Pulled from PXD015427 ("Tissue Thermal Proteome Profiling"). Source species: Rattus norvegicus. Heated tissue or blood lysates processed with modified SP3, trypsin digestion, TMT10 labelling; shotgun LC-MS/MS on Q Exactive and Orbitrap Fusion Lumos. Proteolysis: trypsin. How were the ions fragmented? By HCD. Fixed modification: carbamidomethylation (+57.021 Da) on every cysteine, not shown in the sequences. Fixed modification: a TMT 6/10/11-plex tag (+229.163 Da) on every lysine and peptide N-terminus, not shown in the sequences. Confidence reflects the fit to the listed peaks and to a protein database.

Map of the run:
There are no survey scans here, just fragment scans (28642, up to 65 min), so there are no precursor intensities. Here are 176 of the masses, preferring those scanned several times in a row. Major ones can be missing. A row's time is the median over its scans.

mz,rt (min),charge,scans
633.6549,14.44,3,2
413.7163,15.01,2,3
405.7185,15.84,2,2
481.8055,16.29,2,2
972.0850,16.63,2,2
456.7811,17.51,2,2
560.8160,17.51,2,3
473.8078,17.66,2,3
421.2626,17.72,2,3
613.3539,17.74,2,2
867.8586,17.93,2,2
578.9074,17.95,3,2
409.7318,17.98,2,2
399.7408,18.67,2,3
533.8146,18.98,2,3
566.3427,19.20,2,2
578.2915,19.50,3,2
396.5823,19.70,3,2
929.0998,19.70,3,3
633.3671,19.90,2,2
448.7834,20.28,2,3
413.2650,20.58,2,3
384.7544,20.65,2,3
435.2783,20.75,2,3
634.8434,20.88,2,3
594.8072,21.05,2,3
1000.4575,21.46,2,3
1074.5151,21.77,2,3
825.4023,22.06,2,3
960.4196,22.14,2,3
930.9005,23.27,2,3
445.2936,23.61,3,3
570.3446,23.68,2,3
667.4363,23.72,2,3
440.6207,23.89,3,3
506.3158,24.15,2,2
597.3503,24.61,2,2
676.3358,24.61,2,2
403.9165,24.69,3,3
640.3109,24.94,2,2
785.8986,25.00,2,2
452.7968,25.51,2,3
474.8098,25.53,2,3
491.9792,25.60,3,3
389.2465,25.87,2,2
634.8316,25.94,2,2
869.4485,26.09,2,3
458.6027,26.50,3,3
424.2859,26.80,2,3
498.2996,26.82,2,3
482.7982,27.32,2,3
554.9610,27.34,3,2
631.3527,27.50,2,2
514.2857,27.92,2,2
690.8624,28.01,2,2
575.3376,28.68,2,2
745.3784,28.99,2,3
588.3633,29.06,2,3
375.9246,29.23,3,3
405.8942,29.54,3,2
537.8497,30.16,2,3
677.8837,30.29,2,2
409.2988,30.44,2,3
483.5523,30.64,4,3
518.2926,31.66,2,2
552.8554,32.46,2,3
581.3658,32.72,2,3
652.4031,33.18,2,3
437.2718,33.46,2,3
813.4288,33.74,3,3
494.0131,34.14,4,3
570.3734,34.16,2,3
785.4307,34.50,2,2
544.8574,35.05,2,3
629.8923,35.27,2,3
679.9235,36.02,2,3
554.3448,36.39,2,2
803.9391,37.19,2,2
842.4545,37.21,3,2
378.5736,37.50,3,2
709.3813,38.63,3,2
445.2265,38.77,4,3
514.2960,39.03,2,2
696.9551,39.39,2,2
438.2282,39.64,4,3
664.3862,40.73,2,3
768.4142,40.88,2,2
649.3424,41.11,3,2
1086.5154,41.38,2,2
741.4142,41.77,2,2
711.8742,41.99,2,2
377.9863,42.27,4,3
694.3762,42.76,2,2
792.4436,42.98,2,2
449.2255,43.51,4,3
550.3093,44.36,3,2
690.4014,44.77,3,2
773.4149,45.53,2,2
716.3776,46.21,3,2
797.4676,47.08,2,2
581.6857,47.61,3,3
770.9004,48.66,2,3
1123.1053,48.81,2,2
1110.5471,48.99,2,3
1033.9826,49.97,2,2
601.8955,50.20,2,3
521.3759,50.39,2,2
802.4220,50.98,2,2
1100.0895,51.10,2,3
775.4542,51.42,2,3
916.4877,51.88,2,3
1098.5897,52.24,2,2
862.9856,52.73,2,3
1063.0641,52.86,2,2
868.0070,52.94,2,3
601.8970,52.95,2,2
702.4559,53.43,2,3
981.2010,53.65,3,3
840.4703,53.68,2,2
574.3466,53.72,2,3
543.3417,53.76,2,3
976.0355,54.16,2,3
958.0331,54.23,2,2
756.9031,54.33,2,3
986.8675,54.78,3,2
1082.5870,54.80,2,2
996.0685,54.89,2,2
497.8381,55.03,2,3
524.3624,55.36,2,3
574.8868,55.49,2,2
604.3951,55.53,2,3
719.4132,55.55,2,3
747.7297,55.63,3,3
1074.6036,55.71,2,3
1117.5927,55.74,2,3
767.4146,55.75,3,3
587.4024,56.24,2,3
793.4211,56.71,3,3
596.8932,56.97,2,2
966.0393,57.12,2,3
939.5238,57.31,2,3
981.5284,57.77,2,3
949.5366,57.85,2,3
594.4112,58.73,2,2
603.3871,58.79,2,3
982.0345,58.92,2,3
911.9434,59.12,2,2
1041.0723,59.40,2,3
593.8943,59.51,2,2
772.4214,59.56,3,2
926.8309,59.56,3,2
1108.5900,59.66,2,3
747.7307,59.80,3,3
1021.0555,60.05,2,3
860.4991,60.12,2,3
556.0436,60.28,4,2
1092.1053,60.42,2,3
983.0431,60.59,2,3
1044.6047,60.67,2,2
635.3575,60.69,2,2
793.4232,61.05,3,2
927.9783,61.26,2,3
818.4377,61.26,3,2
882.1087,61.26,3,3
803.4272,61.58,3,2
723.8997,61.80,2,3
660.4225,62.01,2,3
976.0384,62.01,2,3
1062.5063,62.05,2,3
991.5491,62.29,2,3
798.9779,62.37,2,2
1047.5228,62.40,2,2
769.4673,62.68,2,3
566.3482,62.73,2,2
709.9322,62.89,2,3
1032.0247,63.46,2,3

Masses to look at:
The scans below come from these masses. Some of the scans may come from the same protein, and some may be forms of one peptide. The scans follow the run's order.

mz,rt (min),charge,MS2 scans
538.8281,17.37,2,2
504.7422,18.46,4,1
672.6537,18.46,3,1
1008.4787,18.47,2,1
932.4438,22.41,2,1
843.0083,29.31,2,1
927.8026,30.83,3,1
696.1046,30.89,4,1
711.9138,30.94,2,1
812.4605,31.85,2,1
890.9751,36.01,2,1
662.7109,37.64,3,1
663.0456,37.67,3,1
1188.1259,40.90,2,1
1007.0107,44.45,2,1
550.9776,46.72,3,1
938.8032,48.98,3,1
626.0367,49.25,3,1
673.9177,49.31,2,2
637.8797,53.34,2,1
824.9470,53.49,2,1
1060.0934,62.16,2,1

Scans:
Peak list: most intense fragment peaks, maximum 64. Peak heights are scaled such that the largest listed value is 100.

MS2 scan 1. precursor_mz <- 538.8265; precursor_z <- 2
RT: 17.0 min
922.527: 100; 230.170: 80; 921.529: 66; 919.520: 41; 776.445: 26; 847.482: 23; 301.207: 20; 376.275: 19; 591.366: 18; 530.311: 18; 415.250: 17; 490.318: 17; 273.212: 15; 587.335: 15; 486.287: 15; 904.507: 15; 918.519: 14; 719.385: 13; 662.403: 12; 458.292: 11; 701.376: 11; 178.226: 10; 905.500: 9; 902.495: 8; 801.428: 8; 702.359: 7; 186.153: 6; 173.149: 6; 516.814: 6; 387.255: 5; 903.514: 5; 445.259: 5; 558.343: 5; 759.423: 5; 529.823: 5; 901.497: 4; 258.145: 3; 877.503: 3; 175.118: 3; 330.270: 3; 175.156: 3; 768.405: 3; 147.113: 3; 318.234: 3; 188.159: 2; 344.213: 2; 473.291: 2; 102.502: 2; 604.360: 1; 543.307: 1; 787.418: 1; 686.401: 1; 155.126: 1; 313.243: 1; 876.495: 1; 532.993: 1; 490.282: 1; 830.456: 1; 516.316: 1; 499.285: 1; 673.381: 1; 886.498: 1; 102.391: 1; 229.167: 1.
Leading candidate: unidentified

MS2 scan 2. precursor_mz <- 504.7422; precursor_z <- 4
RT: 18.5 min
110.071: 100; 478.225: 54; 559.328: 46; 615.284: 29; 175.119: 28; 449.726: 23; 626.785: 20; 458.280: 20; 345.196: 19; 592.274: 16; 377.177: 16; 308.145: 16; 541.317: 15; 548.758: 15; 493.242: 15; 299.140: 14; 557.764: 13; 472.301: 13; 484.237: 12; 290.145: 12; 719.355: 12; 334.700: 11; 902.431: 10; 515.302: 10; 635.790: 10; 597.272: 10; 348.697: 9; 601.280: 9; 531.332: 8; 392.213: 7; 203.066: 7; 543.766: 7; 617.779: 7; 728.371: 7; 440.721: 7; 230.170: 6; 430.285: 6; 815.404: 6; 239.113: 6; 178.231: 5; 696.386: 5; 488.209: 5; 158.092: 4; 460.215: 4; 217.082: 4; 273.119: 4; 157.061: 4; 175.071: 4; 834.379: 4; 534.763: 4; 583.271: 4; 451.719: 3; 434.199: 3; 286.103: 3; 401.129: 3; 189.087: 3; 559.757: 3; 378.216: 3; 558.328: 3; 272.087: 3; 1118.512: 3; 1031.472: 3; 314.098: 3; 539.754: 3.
Leading candidate: DLTHSDSESSLHTSDR
Conf.: 99%
Source protein: Stromal interaction molecule 1 (Stim1, P84903)
Labelled peaks: 110.07 is immonium H | 157.06 is SS-H2O internal | 158.09 is y1-NH3 | 175.07 is SS internal | 175.12 is y1 | 189.09 is TS internal | 203.07 is SD internal | 217.08 is SE internal | 230.17 is intact tag | 239.11 is TH internal | 273.12 is y2-NH3 | 290.15 is y2 | 299.14 is y5-H2O^2+ | 308.15 is y5^2+ | 345.20 is b1 | 348.70 is b4^2+ | 377.18 is y3 | 392.21 is b5^2+ | 430.29 is a2 | 440.72 is b6-H2O^2+ | 449.73 is b6^2+ | 451.72 is y8^2+ | 458.28 is b2 | 460.22 is y4-H2O | 478.23 is y4 | 484.24 is b7-H2O^2+ | 493.24 is b7^2+ | 531.33 is a3 | 541.32 is b3-H2O | 548.76 is b8-H2O^2+ | 557.76 is b8^2+ | 559.33 is b3 | 559.76 is y10^2+ | 592.27 is b9-H2O^2+ | 597.27 is y5-H2O | 601.28 is b9^2+ | 615.28 is y5 | 635.79 is b10-H2O^2+ | 696.39 is b4 | 728.37 is y6 | 815.40 is y7 | 902.43 is y8 | 1031.47 is y9 | 1118.51 is y10

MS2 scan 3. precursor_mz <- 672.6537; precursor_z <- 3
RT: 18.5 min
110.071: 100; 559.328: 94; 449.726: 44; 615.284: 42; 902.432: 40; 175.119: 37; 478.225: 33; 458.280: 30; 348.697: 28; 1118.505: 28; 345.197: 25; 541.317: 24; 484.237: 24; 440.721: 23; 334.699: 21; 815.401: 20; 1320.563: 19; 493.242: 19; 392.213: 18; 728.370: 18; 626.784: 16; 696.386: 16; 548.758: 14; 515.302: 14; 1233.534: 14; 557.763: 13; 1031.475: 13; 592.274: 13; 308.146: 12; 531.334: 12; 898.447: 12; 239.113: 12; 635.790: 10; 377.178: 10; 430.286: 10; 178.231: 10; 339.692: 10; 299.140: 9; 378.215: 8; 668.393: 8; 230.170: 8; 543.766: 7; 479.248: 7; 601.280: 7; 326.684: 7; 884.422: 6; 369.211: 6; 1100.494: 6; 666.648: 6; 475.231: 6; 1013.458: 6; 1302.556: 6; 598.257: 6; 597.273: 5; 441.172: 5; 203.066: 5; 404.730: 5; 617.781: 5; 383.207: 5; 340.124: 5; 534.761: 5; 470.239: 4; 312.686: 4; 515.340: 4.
The same neutral mass as scan 2, in a different charge state and at about the same time. Recurring here: scan 2's y4, y5, y5^2+, y6, y7, y8, y9 and y10.
Leading candidate: DLTHSDSESSLHTSDR
Conf.: 99%
Source protein: Stromal interaction molecule 1 (Stim1, P84903)
Labelled peaks: 110.07 is immonium H | 175.12 is y1 | 203.07 is SD internal | 230.17 is intact tag | 239.11 is TH internal | 299.14 is y5-H2O^2+ | 308.15 is y5^2+ | 339.69 is b4-H2O^2+ | 340.12 is HSD internal | 345.20 is b1 | 348.70 is b4^2+ | 377.18 is y3 | 383.21 is b5-H2O^2+ | 392.21 is b5^2+ | 430.29 is a2 | 440.72 is b6-H2O^2+ | 441.17 is THSD internal | 449.73 is b6^2+ | 458.28 is b2 | 478.23 is y4 | 484.24 is b7-H2O^2+ | 493.24 is b7^2+ | 531.33 is a3 | 541.32 is b3-H2O | 548.76 is b8-H2O^2+ | 557.76 is b8^2+ | 559.33 is b3 | 592.27 is b9-H2O^2+ | 597.27 is y5-H2O | 598.26 is y5-NH3 | 601.28 is b9^2+ | 615.28 is y5 | 635.79 is b10-H2O^2+ | 666.65 is prec-H2O^3+ | 668.39 is a4 | 696.39 is b4 | 728.37 is y6 | 815.40 is y7 | 884.42 is y8-H2O | 898.45 is b6 | 902.43 is y8 | 1013.46 is y9-H2O | 1031.48 is y9 | 1100.49 is y10-H2O | 1118.51 is y10 | 1233.53 is y11 | 1302.56 is y12-H2O | 1320.56 is y12

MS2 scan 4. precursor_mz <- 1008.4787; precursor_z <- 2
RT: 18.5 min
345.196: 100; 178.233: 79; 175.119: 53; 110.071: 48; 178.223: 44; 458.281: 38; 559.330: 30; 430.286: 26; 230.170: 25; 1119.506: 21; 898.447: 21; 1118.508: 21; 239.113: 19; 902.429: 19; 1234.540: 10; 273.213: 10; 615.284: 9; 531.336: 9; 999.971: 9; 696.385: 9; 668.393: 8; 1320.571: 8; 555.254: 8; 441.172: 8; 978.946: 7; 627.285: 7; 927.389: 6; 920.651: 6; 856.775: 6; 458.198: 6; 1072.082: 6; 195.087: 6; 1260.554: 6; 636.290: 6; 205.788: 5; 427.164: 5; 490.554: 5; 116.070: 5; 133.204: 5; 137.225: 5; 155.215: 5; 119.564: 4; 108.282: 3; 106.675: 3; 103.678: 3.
Same neutral mass as scan 2, in a different charge state and at about the same time. Shared peaks include scan 2's b1, b2, b3, b4, y1, y5, y8 and y10.
Leading candidate: DLTHSDSESSLHTSDR
Conf.: 99%
Source protein: Stromal interaction molecule 1 (Stim1, P84903)
Labelled peaks: 110.07 is immonium H | 175.12 is y1 | 230.17 is intact tag | 239.11 is TH internal | 345.20 is b1 | 430.29 is a2 | 441.17 is THSD internal | 458.28 is b2 | 531.34 is a3 | 559.33 is b3 | 615.28 is y5 | 668.39 is a4 | 696.39 is b4 | 898.45 is b6 | 902.43 is y8 | 999.97 is prec-NH3^2+ | 1118.51 is y10 | 1119.51 is y10 13C | 1320.57 is y12

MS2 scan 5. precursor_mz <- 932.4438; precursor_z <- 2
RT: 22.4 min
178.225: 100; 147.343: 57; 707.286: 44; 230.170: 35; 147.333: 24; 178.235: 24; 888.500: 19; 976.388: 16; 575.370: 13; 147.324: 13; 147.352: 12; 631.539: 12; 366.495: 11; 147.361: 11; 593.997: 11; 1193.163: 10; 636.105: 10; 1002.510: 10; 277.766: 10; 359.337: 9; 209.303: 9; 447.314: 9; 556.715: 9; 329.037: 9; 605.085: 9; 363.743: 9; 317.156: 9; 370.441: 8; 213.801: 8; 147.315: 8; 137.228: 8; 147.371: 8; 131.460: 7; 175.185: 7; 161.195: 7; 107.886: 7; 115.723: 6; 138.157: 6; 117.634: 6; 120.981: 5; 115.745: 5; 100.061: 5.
Leading candidate: DCSDPGDPTN[Deamidated]GAAK
Conf.: 55%
Alternatives: other (45%)
Source protein: XPC complex subunit, DNA damage recognition and repair factor (Xpc, D4A3D8), if the peptide is right
Labelled peaks: 230.17 is intact tag | 447.31 is y2 | 575.37 is y4 | 707.29 is b4 | 888.50 is y7 | 976.39 is b7

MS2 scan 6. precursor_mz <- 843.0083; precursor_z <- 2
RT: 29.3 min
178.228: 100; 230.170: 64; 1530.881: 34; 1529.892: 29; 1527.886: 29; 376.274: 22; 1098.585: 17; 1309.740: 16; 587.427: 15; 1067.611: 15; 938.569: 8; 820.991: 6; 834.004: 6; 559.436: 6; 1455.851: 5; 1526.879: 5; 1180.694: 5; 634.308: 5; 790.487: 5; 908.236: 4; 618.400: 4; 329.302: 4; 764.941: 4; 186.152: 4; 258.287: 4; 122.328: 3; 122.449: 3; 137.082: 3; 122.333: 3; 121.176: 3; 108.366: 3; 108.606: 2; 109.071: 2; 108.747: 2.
Leading candidate: KYSTEELK
Conf.: 30%
Alternatives: other (70%)
Source protein: Ring finger protein 213 (Rnf213, A0A8I6AKP6), if the peptide is right
Labelled peaks: 230.17 is intact tag | 376.27 is y1 | 559.44 is a1 | 587.43 is b1 | 618.40 is y3 | 834.00 is prec-H2O^2+ | 938.57 is b4 | 1067.61 is b5 | 1098.59 is y7 | 1309.74 is b7

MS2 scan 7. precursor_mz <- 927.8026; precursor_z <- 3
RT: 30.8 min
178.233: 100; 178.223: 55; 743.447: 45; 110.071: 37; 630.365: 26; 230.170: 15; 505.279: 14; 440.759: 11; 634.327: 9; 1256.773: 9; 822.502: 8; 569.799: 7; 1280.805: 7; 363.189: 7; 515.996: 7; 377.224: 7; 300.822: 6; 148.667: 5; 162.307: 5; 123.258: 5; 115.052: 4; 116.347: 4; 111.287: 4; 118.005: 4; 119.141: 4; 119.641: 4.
Leading candidate: ELGTLHEEETQEGSQKHEEL
Conf.: 90%
Source protein: UDP-glucose:glycoprotein glucosyltransferase 1 (Uggt1, Q9JLA3)
Labelled peaks: 110.07 is immonium H | 230.17 is intact tag | 440.76 is b6^2+ | 505.28 is b7^2+ | 569.80 is b8^2+ | 630.37 is b4 | 634.33 is b9^2+ | 743.45 is b5

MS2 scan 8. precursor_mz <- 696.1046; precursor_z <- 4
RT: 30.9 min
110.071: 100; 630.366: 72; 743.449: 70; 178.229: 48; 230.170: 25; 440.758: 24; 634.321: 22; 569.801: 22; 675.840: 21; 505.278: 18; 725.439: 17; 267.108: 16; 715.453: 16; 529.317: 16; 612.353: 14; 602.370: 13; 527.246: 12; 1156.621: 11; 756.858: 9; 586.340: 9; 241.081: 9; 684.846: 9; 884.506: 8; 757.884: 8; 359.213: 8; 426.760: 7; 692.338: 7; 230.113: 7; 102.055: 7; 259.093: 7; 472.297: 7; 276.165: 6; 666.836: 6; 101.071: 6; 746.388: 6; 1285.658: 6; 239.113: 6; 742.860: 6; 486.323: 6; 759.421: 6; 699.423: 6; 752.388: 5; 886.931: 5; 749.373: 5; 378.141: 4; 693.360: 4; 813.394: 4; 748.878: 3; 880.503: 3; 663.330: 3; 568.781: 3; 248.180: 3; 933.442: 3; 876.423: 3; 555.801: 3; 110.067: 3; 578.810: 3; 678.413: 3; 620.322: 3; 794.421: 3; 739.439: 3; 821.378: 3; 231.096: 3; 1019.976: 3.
Same neutral mass as scan 7, at another charge and at about the same time. Shared peaks include scan 7's b4, b5, b6^2+, b7^2+, b8^2+ and b9^2+.
Leading candidate: ELGTLHEEETQEGSQKHEEL
Conf.: 99%
Source protein: UDP-glucose:glycoprotein glucosyltransferase 1 (Uggt1, Q9JLA3)
Labelled peaks: 101.07 is immonium Q | 102.06 is immonium E | 110.07 is immonium H | 230.11 is TQ internal | 230.17 is intact tag | 231.10 is ET internal | 239.11 is HE-CO internal | 241.08 is EE-H2O internal | 259.09 is EE internal | 267.11 is HE internal | 359.21 is b1 | 440.76 is b6^2+ | 472.30 is b2 | 486.32 is QK internal | 505.28 is b7^2+ | 527.25 is y4 | 529.32 is b3 | 569.80 is b8^2+ | 578.81 is y8^2+ | 602.37 is a4 | 612.35 is b4-H2O | 630.37 is b4 | 634.32 is b9^2+ | 675.84 is b10-H2O^2+ | 684.85 is b10^2+ | 715.45 is a5 | 725.44 is b5-H2O | 743.45 is b5 | 748.88 is b11^2+ | 749.37 is y11-NH3^2+ | 752.39 is b16^3+ | 757.88 is y11^2+ | 813.39 is b12^2+ | 876.42 is b14-H2O^2+ | 880.50 is b6 | 884.51 is y5 | 886.93 is y13^2+ | 1019.98 is y15^2+ | 1156.62 is y8 | 1285.66 is y9

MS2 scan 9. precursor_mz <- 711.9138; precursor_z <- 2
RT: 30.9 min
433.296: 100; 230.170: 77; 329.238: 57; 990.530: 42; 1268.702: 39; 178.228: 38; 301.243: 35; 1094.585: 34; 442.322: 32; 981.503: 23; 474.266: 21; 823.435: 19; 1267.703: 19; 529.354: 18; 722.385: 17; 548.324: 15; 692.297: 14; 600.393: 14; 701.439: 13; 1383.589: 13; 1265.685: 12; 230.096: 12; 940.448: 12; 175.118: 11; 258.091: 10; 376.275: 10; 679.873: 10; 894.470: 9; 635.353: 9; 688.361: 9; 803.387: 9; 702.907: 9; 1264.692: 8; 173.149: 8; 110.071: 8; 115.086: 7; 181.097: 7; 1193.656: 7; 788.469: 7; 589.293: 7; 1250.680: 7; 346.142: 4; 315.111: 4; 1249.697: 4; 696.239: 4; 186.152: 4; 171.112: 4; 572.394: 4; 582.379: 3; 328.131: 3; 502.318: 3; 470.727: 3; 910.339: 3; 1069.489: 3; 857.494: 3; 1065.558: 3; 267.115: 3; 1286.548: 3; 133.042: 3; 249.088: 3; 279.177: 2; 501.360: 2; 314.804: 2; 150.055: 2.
Leading candidate: VLSATSSN[Deamidated]GK
Conf.: 99%
Source protein: Gametogenetin-binding protein 1 (Ggnbp1, Q5J2D6)
Labelled peaks: 230.17 is intact tag | 301.24 is a1 | 329.24 is b1 | 376.28 is y1 | 433.30 is y2 | 442.32 is b2 | 501.36 is a3 | 529.35 is b3 | 548.32 is y3 | 572.39 is a4 | 582.38 is b4-H2O | 600.39 is b4 | 635.35 is y4 | 701.44 is b5 | 702.91 is prec-H2O^2+ | 722.39 is y5 | 788.47 is b6 | 823.44 is y6 | 857.49 is b7-H2O | 894.47 is y7 | 981.50 is y8 | 990.53 is b8 | 1094.59 is y9

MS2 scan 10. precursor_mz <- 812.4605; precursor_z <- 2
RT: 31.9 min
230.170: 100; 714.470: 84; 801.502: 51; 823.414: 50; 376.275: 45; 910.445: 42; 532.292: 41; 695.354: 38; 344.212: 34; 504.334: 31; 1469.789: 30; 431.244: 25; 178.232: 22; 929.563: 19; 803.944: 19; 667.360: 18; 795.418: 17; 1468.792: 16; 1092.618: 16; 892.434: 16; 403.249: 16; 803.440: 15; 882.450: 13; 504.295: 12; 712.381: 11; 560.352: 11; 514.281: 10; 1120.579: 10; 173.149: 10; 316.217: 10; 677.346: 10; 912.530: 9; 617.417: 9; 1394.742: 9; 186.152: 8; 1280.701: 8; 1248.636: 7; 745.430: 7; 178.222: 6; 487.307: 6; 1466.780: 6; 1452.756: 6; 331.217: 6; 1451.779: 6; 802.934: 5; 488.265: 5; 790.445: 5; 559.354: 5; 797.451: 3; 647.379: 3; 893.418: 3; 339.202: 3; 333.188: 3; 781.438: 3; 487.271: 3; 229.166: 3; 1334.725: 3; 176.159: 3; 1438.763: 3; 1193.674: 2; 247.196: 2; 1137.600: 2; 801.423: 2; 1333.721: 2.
Leading candidate: NSTYQSPLQK
Conf.: 99%
Source protein: Gametogenetin-binding protein 1 (Ggnbp1, Q5J2D6)
Labelled peaks: 230.17 is intact tag | 316.22 is a1 | 339.20 is PLQ internal | 344.21 is b1 | 376.28 is y1 | 403.25 is a2 | 431.24 is b2 | 487.31 is y2-NH3 | 504.30 is a3 | 504.33 is y2 | 514.28 is b3-H2O | 532.29 is b3 | 617.42 is y3 | 667.36 is a4 | 677.35 is b4-H2O | 695.35 is b4 | 714.47 is y4 | 795.42 is a5 | 801.50 is y5 | 803.94 is prec-NH3^2+ | 823.41 is b5 | 882.45 is a6 | 892.43 is b6-H2O | 893.42 is b6-NH3 | 910.45 is b6 | 912.53 is y6-NH3 | 929.56 is y6 | 1092.62 is y7 | 1120.58 is b8 | 1193.67 is y8 | 1248.64 is b9 | 1280.70 is y9

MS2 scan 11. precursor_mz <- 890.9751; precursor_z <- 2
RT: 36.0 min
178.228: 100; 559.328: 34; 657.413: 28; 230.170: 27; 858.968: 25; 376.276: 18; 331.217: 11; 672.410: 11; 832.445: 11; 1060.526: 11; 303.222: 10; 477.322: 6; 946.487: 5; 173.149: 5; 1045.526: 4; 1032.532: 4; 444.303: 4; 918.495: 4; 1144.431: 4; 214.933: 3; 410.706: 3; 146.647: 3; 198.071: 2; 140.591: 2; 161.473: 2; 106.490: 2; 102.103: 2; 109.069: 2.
Leading candidate: TIDLCNNPM[Oxidation]TK
Conf.: 99%
Source protein: UDP-glucose:glycoprotein glucosyltransferase 1 (Uggt1, Q9JLA3)
Labelled peaks: 230.17 is intact tag | 303.22 is a1 | 331.22 is b1 | 376.28 is y1 | 444.30 is b2 | 477.32 is y2 | 559.33 is b3 | 657.41 is y4-CH4SO | 672.41 is b4 | 832.45 is b5 | 858.97 is prec-CH4SO^2+ | 918.50 is a6 | 946.49 is b6 | 1032.53 is a7 | 1045.53 is y7-CH4SO | 1060.53 is b7

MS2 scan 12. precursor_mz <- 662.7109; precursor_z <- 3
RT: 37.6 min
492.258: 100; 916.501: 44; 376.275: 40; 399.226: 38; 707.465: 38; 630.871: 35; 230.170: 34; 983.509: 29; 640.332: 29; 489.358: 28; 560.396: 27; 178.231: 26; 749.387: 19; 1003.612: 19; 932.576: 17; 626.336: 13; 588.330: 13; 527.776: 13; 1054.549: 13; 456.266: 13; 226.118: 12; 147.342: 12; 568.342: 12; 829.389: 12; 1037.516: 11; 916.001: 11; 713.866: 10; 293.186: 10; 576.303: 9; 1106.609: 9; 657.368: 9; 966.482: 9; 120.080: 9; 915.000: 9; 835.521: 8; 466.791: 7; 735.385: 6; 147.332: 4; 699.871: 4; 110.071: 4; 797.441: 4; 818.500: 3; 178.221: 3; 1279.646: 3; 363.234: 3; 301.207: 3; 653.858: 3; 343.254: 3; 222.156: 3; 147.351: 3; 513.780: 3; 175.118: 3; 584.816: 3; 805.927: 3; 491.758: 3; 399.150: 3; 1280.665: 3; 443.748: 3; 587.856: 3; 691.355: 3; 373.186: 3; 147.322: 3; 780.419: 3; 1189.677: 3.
Leading candidate: AQRPDADAPQFALK
Conf.: 99%
Source protein: Gametogenetin-binding protein 1 (Ggnbp1, Q5J2D6)
Labelled peaks: 120.08 is immonium F | 226.12 is PQ internal | 230.17 is intact tag | 293.19 is b3^2+ | 301.21 is b1 | 373.19 is PQF internal | 376.28 is y1 | 399.15 is PDAD internal | 399.23 is b5^2+ | 466.79 is y6^2+ | 489.36 is y2 | 492.26 is b7^2+ | 527.78 is b8^2+ | 560.40 is y3 | 568.34 is b3-NH3 | 576.30 is b9^2+ | 640.33 is b10^2+ | 707.47 is y4 | 713.87 is b11^2+ | 749.39 is b12^2+ | 780.42 is b5-NH3 | 797.44 is b5 | 805.93 is b13^2+ | 818.50 is y5-NH3 | 835.52 is y5 | 932.58 is y6 | 966.48 is b7-NH3 | 983.51 is b7 | 1003.61 is y7 | 1037.52 is b8-NH3 | 1054.55 is b8 | 1189.68 is y9 | 1279.65 is b10

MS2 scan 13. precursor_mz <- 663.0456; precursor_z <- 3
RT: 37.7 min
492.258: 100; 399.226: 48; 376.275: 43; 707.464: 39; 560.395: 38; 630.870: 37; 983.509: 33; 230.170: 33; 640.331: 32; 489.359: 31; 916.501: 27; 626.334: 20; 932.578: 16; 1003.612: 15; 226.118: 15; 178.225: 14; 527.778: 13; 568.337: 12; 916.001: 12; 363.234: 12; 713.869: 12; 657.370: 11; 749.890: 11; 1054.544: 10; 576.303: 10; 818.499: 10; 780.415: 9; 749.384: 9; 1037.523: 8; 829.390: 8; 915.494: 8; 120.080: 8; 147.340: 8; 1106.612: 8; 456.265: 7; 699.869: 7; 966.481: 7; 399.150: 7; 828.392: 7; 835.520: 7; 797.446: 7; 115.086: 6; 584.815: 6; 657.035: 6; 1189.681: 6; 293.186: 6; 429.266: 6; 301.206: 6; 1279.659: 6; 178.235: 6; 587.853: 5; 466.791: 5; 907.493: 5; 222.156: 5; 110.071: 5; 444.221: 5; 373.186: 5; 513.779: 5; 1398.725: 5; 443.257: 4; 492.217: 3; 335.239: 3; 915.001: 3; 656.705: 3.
Leading candidate: AQRPDADAPQFALK via the M+1 peak
Conf.: 99%
Source protein: Gametogenetin-binding protein 1 (Ggnbp1, Q5J2D6)
Labelled peaks: 120.08 is immonium F | 226.12 is PQ internal | 230.17 is intact tag | 293.19 is b3^2+ | 301.21 is b1 | 373.19 is PQF internal | 376.28 is y1 | 399.15 is PDAD internal | 399.23 is b5^2+ | 429.27 is b2 | 444.22 is APQF internal | 466.79 is y6^2+ | 489.36 is y2 | 492.26 is b7^2+ | 527.78 is b8^2+ | 560.40 is y3 | 568.34 is b3-NH3 | 576.30 is b9^2+ | 640.33 is b10^2+ | 656.71 is prec-H2O^3+ | 657.04 is prec-NH3^3+ | 657.37 is prec-NH3^3+ 13C | 707.46 is y4 | 713.87 is b11^2+ | 749.38 is b12^2+ | 749.89 is b12^2+ 13C | 780.42 is b5-NH3 | 797.45 is b5 | 818.50 is y5-NH3 | 835.52 is y5 | 932.58 is y6 | 966.48 is b7-NH3 | 983.51 is b7 | 1003.61 is y7 | 1037.52 is b8-NH3 | 1054.54 is b8 | 1189.68 is y9 | 1279.66 is b10

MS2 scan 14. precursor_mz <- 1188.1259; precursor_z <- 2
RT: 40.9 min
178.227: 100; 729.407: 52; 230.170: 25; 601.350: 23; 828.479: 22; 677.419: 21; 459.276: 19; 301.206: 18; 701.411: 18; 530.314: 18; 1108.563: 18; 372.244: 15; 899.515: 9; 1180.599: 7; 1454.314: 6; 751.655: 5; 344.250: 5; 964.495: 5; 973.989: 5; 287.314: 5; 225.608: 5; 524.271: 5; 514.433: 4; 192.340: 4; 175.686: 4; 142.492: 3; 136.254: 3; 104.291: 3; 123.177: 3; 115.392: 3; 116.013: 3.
Leading candidate: AASAAQVAPAEAPSCSPFGK
Conf.: 99%
Source protein: 55 kDa erythrocyte membrane protein (Mpp1, Q6F6B2)
Labelled peaks: 230.17 is intact tag | 301.21 is b1 | 344.25 is a2 | 372.24 is b2 | 459.28 is b3 | 530.31 is b4 | 601.35 is b5 | 677.42 is y4 | 701.41 is a6 | 729.41 is b6 | 828.48 is b7 | 899.52 is b8 | 1108.56 is y8

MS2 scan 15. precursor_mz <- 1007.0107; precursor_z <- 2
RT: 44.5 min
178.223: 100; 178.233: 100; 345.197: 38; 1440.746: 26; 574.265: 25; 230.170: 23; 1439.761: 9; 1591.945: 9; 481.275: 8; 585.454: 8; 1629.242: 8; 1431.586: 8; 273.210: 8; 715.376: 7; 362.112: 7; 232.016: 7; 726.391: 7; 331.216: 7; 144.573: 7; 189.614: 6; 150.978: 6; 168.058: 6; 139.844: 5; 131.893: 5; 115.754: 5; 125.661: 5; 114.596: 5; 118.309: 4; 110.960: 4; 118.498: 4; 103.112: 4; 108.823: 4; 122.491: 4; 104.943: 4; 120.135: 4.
Leading candidate: no peptide assigned

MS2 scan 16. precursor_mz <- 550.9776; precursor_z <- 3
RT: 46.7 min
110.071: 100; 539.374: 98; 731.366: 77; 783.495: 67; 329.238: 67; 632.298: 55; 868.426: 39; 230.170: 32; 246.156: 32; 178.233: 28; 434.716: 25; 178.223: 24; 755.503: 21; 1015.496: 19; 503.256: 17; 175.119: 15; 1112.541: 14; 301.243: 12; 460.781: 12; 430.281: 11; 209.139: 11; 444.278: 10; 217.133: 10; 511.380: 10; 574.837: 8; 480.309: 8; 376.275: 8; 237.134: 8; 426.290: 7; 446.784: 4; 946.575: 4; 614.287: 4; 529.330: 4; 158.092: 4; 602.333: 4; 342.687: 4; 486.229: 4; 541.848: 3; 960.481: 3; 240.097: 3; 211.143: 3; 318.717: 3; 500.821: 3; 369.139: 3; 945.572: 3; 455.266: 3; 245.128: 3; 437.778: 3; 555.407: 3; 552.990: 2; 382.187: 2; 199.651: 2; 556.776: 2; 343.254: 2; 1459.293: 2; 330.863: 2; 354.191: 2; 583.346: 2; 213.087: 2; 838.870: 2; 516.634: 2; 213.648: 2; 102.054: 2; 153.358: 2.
Leading candidate: VPLPFHVEQEAR
Conf.: 99%
Source protein: thioredoxin-dependent peroxiredoxin (Prdx4, A0A8I6AER1)
Labelled peaks: 102.05 is immonium E | 110.07 is immonium H | 158.09 is y1-NH3 | 175.12 is y1 | 209.14 is HV-CO internal | 211.14 is PL internal | 217.13 is PF-CO internal | 230.17 is intact tag | 237.13 is HV internal | 245.13 is PF internal | 246.16 is y2 | 301.24 is a1 | 329.24 is b1 | 382.19 is PFH internal | 426.29 is b2 | 434.72 is y7^2+ | 455.27 is PLPF internal | 460.78 is b6^2+ | 486.23 is y4-NH3 | 503.26 is y4 | 511.38 is a3 | 539.37 is b3 | 556.78 is y9^2+ | 574.84 is b8^2+ | 614.29 is y5-H2O | 632.30 is y5 | 731.37 is y6 | 755.50 is a5 | 783.50 is b5 | 868.43 is y7 | 1015.50 is y8 | 1112.54 is y9

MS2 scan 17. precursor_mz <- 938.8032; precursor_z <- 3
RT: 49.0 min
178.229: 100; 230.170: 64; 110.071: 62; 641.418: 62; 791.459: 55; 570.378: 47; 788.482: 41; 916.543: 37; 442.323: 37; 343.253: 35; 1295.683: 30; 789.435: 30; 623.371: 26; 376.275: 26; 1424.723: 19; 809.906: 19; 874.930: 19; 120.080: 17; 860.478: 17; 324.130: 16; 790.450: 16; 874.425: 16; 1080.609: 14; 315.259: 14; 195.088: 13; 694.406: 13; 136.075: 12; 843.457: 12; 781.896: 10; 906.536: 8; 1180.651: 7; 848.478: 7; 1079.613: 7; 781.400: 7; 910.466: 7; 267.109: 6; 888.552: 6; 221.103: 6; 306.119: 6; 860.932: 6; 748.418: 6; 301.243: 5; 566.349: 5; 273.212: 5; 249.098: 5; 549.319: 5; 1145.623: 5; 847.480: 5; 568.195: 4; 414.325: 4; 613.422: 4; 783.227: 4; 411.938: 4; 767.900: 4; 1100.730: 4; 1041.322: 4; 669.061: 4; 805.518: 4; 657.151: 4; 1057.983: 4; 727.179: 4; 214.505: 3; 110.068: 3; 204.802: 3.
Leading candidate: unidentified

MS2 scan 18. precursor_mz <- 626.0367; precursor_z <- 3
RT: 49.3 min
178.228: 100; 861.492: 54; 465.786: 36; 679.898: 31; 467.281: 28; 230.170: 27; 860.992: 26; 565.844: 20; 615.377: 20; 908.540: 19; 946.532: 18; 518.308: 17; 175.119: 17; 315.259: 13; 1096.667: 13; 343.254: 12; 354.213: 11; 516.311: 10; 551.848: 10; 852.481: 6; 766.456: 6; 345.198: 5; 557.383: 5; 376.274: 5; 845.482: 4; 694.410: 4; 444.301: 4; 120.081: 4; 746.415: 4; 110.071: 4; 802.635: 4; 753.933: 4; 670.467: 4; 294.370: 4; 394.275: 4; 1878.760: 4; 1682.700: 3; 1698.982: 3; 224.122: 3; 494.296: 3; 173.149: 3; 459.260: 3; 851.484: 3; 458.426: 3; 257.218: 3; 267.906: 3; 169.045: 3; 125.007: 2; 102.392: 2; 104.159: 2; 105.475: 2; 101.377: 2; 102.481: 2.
Leading candidate: DKLDTVVEFPVR
Conf.: 99%
Source protein: Ubiquitin carboxyl-terminal hydrolase 4 (Usp4, B2GUZ1)
Labelled peaks: 120.08 is immonium F | 175.12 is y1 | 230.17 is intact tag | 345.20 is b1 | 354.21 is y3-NH3 | 465.79 is b4^2+ | 516.31 is b5^2+ | 518.31 is y4 | 565.84 is b6^2+ | 615.38 is b7^2+ | 679.90 is b8^2+ | 746.42 is y6 | 766.46 is y11^2+ | 845.48 is y7 | 851.48 is b11^2+ | 946.53 is y8

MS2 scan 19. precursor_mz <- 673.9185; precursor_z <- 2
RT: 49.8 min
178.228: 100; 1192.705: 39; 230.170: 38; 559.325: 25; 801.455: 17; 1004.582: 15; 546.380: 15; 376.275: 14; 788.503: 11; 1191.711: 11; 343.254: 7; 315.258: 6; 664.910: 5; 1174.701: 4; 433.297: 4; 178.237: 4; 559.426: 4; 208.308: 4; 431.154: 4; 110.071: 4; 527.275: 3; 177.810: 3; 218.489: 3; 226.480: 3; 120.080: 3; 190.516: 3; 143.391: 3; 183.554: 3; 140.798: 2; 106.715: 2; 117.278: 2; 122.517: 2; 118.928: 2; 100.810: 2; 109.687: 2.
Leading candidate: LTDLELGK
Conf.: 95%
Source protein: Vacuolar protein sorting-associated protein 54 (Vps54, Q9JMK8)
Labelled peaks: 230.17 is intact tag | 315.26 is a1 | 343.25 is b1 | 376.28 is y1 | 433.30 is y2 | 546.38 is y3 | 559.33 is b3 | 664.91 is prec-H2O^2+ | 788.50 is y5 | 801.46 is b5 | 1004.58 is y7

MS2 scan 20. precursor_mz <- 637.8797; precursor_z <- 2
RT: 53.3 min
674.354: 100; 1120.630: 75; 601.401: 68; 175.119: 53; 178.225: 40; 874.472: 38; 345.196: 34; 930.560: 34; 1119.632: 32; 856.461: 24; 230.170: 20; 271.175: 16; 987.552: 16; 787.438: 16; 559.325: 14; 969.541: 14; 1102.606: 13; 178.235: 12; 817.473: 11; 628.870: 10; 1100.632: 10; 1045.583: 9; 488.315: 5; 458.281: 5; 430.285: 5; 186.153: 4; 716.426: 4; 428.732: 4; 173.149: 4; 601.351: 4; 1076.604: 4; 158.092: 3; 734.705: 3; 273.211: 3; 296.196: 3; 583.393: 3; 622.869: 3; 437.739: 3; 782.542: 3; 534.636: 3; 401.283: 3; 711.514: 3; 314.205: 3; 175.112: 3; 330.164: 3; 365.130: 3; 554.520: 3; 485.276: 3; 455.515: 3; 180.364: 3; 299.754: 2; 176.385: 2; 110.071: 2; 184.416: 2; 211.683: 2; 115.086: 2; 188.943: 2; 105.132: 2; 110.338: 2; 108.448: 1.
Leading candidate: DLTDISLLR
Conf.: 99%
Source protein: Leucine-rich repeat-containing protein 23 (Lrrc23, A6ILK8)
Labelled peaks: 158.09 is y1-NH3 | 175.12 is y1 | 230.17 is intact tag | 271.18 is y2-NH3 | 296.20 is ISL-H2O internal | 314.21 is ISL internal | 330.16 is LTD internal | 345.20 is b1 | 401.28 is y3 | 430.29 is a2 | 458.28 is b2 | 488.32 is y4 | 559.33 is b3 | 583.39 is y5-H2O | 601.40 is y5 | 628.87 is prec-H2O^2+ | 674.35 is b4 | 716.43 is y6 | 787.44 is b5 | 817.47 is y7 | 856.46 is b6-H2O | 874.47 is b6 | 930.56 is y8 | 969.54 is b7-H2O | 987.55 is b7 | 1100.63 is b8

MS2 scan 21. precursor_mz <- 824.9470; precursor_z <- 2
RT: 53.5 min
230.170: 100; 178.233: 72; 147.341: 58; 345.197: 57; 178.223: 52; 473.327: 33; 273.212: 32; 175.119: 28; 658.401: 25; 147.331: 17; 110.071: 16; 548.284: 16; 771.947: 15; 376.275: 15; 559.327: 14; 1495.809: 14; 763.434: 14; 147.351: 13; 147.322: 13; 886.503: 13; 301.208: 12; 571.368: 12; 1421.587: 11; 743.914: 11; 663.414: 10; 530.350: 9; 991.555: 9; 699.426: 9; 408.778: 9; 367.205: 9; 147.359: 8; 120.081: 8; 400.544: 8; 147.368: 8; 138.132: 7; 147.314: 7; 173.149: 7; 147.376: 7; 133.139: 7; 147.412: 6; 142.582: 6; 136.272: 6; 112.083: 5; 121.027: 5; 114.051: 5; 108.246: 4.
Leading candidate: unassigned

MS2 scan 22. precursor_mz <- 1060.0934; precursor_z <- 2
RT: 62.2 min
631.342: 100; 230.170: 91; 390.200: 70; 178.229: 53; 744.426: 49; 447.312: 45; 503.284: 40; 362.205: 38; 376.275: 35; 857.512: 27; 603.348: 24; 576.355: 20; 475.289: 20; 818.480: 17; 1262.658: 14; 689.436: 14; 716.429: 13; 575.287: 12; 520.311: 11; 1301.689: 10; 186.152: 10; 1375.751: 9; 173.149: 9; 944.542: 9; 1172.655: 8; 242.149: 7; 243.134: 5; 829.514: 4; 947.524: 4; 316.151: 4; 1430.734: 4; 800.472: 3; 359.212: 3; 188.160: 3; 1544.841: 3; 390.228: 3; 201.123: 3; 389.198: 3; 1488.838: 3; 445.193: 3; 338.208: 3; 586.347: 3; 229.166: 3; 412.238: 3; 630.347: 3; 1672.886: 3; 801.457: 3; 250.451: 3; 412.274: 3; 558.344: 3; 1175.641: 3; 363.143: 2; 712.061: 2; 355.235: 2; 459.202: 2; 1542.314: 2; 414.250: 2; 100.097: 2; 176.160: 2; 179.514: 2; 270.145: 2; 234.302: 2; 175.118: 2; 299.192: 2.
Leading candidate: CLQLLSDLEELEAK
Conf.: 99%
Source protein: Vacuolar ATPase assembly protein VMA22 (Ccdc115, F7FFC1)
Labelled peaks: 201.12 is LS internal | 230.17 is intact tag | 242.15 is LQ internal | 243.13 is LE internal | 316.15 is LSD internal | 355.24 is LQL internal | 362.21 is a1 | 376.28 is y1 | 390.20 is b1 | 445.19 is SDLE internal | 447.31 is y2 | 475.29 is a2 | 503.28 is b2 | 558.34 is y3-H2O | 576.36 is y3 | 603.35 is a3 | 631.34 is b3 | 689.44 is y4 | 716.43 is a4 | 744.43 is b4 | 800.47 is y5-H2O | 801.46 is y5-NH3 | 818.48 is y5 | 829.51 is a5 | 857.51 is b5 | 944.54 is b6 | 947.52 is y6 | 1172.66 is b8 | 1175.64 is y8 | 1262.66 is y9 | 1301.69 is b9 | 1375.75 is y10 | 1430.73 is b10 | 1488.84 is y11

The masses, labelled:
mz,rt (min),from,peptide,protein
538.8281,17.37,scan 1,not assigned,-
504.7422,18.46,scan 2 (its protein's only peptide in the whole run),DLTHSDSESSLHTSDR,Stim1 (rests on one peptide)
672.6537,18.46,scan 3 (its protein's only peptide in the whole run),DLTHSDSESSLHTSDR,Stim1 (rests on one peptide)
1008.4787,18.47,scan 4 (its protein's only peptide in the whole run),DLTHSDSESSLHTSDR,Stim1 (rests on one peptide)
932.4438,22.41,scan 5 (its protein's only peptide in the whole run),DCSDPGDPTN[Deamidated]GAAK (uncertain),"Xpc, if the peptide is right (rests on one peptide)"
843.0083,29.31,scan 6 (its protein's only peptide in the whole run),KYSTEELK (only a guess),"Rnf213, if the peptide is right (rests on one peptide)"
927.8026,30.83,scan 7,ELGTLHEEETQEGSQKHEEL,Uggt1
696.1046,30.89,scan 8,ELGTLHEEETQEGSQKHEEL,Uggt1
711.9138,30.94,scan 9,VLSATSSN[Deamidated]GK,Ggnbp1
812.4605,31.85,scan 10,NSTYQSPLQK,Ggnbp1
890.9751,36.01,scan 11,TIDLCNNPM[Oxidation]TK,Uggt1
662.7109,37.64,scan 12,AQRPDADAPQFALK,Ggnbp1
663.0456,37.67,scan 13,AQRPDADAPQFALK via the M+1 peak,Ggnbp1
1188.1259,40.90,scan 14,AASAAQVAPAEAPSCSPFGK,Mpp1
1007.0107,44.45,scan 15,not assigned,-
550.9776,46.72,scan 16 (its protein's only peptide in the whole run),VPLPFHVEQEAR,Prdx4 (rests on one peptide)
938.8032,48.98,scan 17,not assigned,-
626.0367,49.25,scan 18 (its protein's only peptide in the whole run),DKLDTVVEFPVR,Usp4 (rests on one peptide)
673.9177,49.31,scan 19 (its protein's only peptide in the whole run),LTDLELGK,Vps54 (rests on one peptide)
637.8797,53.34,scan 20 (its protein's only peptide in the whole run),DLTDISLLR,Lrrc23 (rests on one peptide)
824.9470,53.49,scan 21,not assigned,-
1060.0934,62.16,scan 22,CLQLLSDLEELEAK,Ccdc115

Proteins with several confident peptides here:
- Scans 7, 8 and 11: 2 peptides of UDP-glucose:glycoprotein glucosyltransferase 1 (Uggt1, Q9JLA3). These scans cover residues 1489-1499 and 1532-1551 of its 1551 residues.
- Scans 9, 10, 12 and 13: 3 peptides of Gametogenetin-binding protein 1 (Ggnbp1, Q5J2D6). These scans cover residues 72-81, 238-251 and 292-301 of its 373 residues.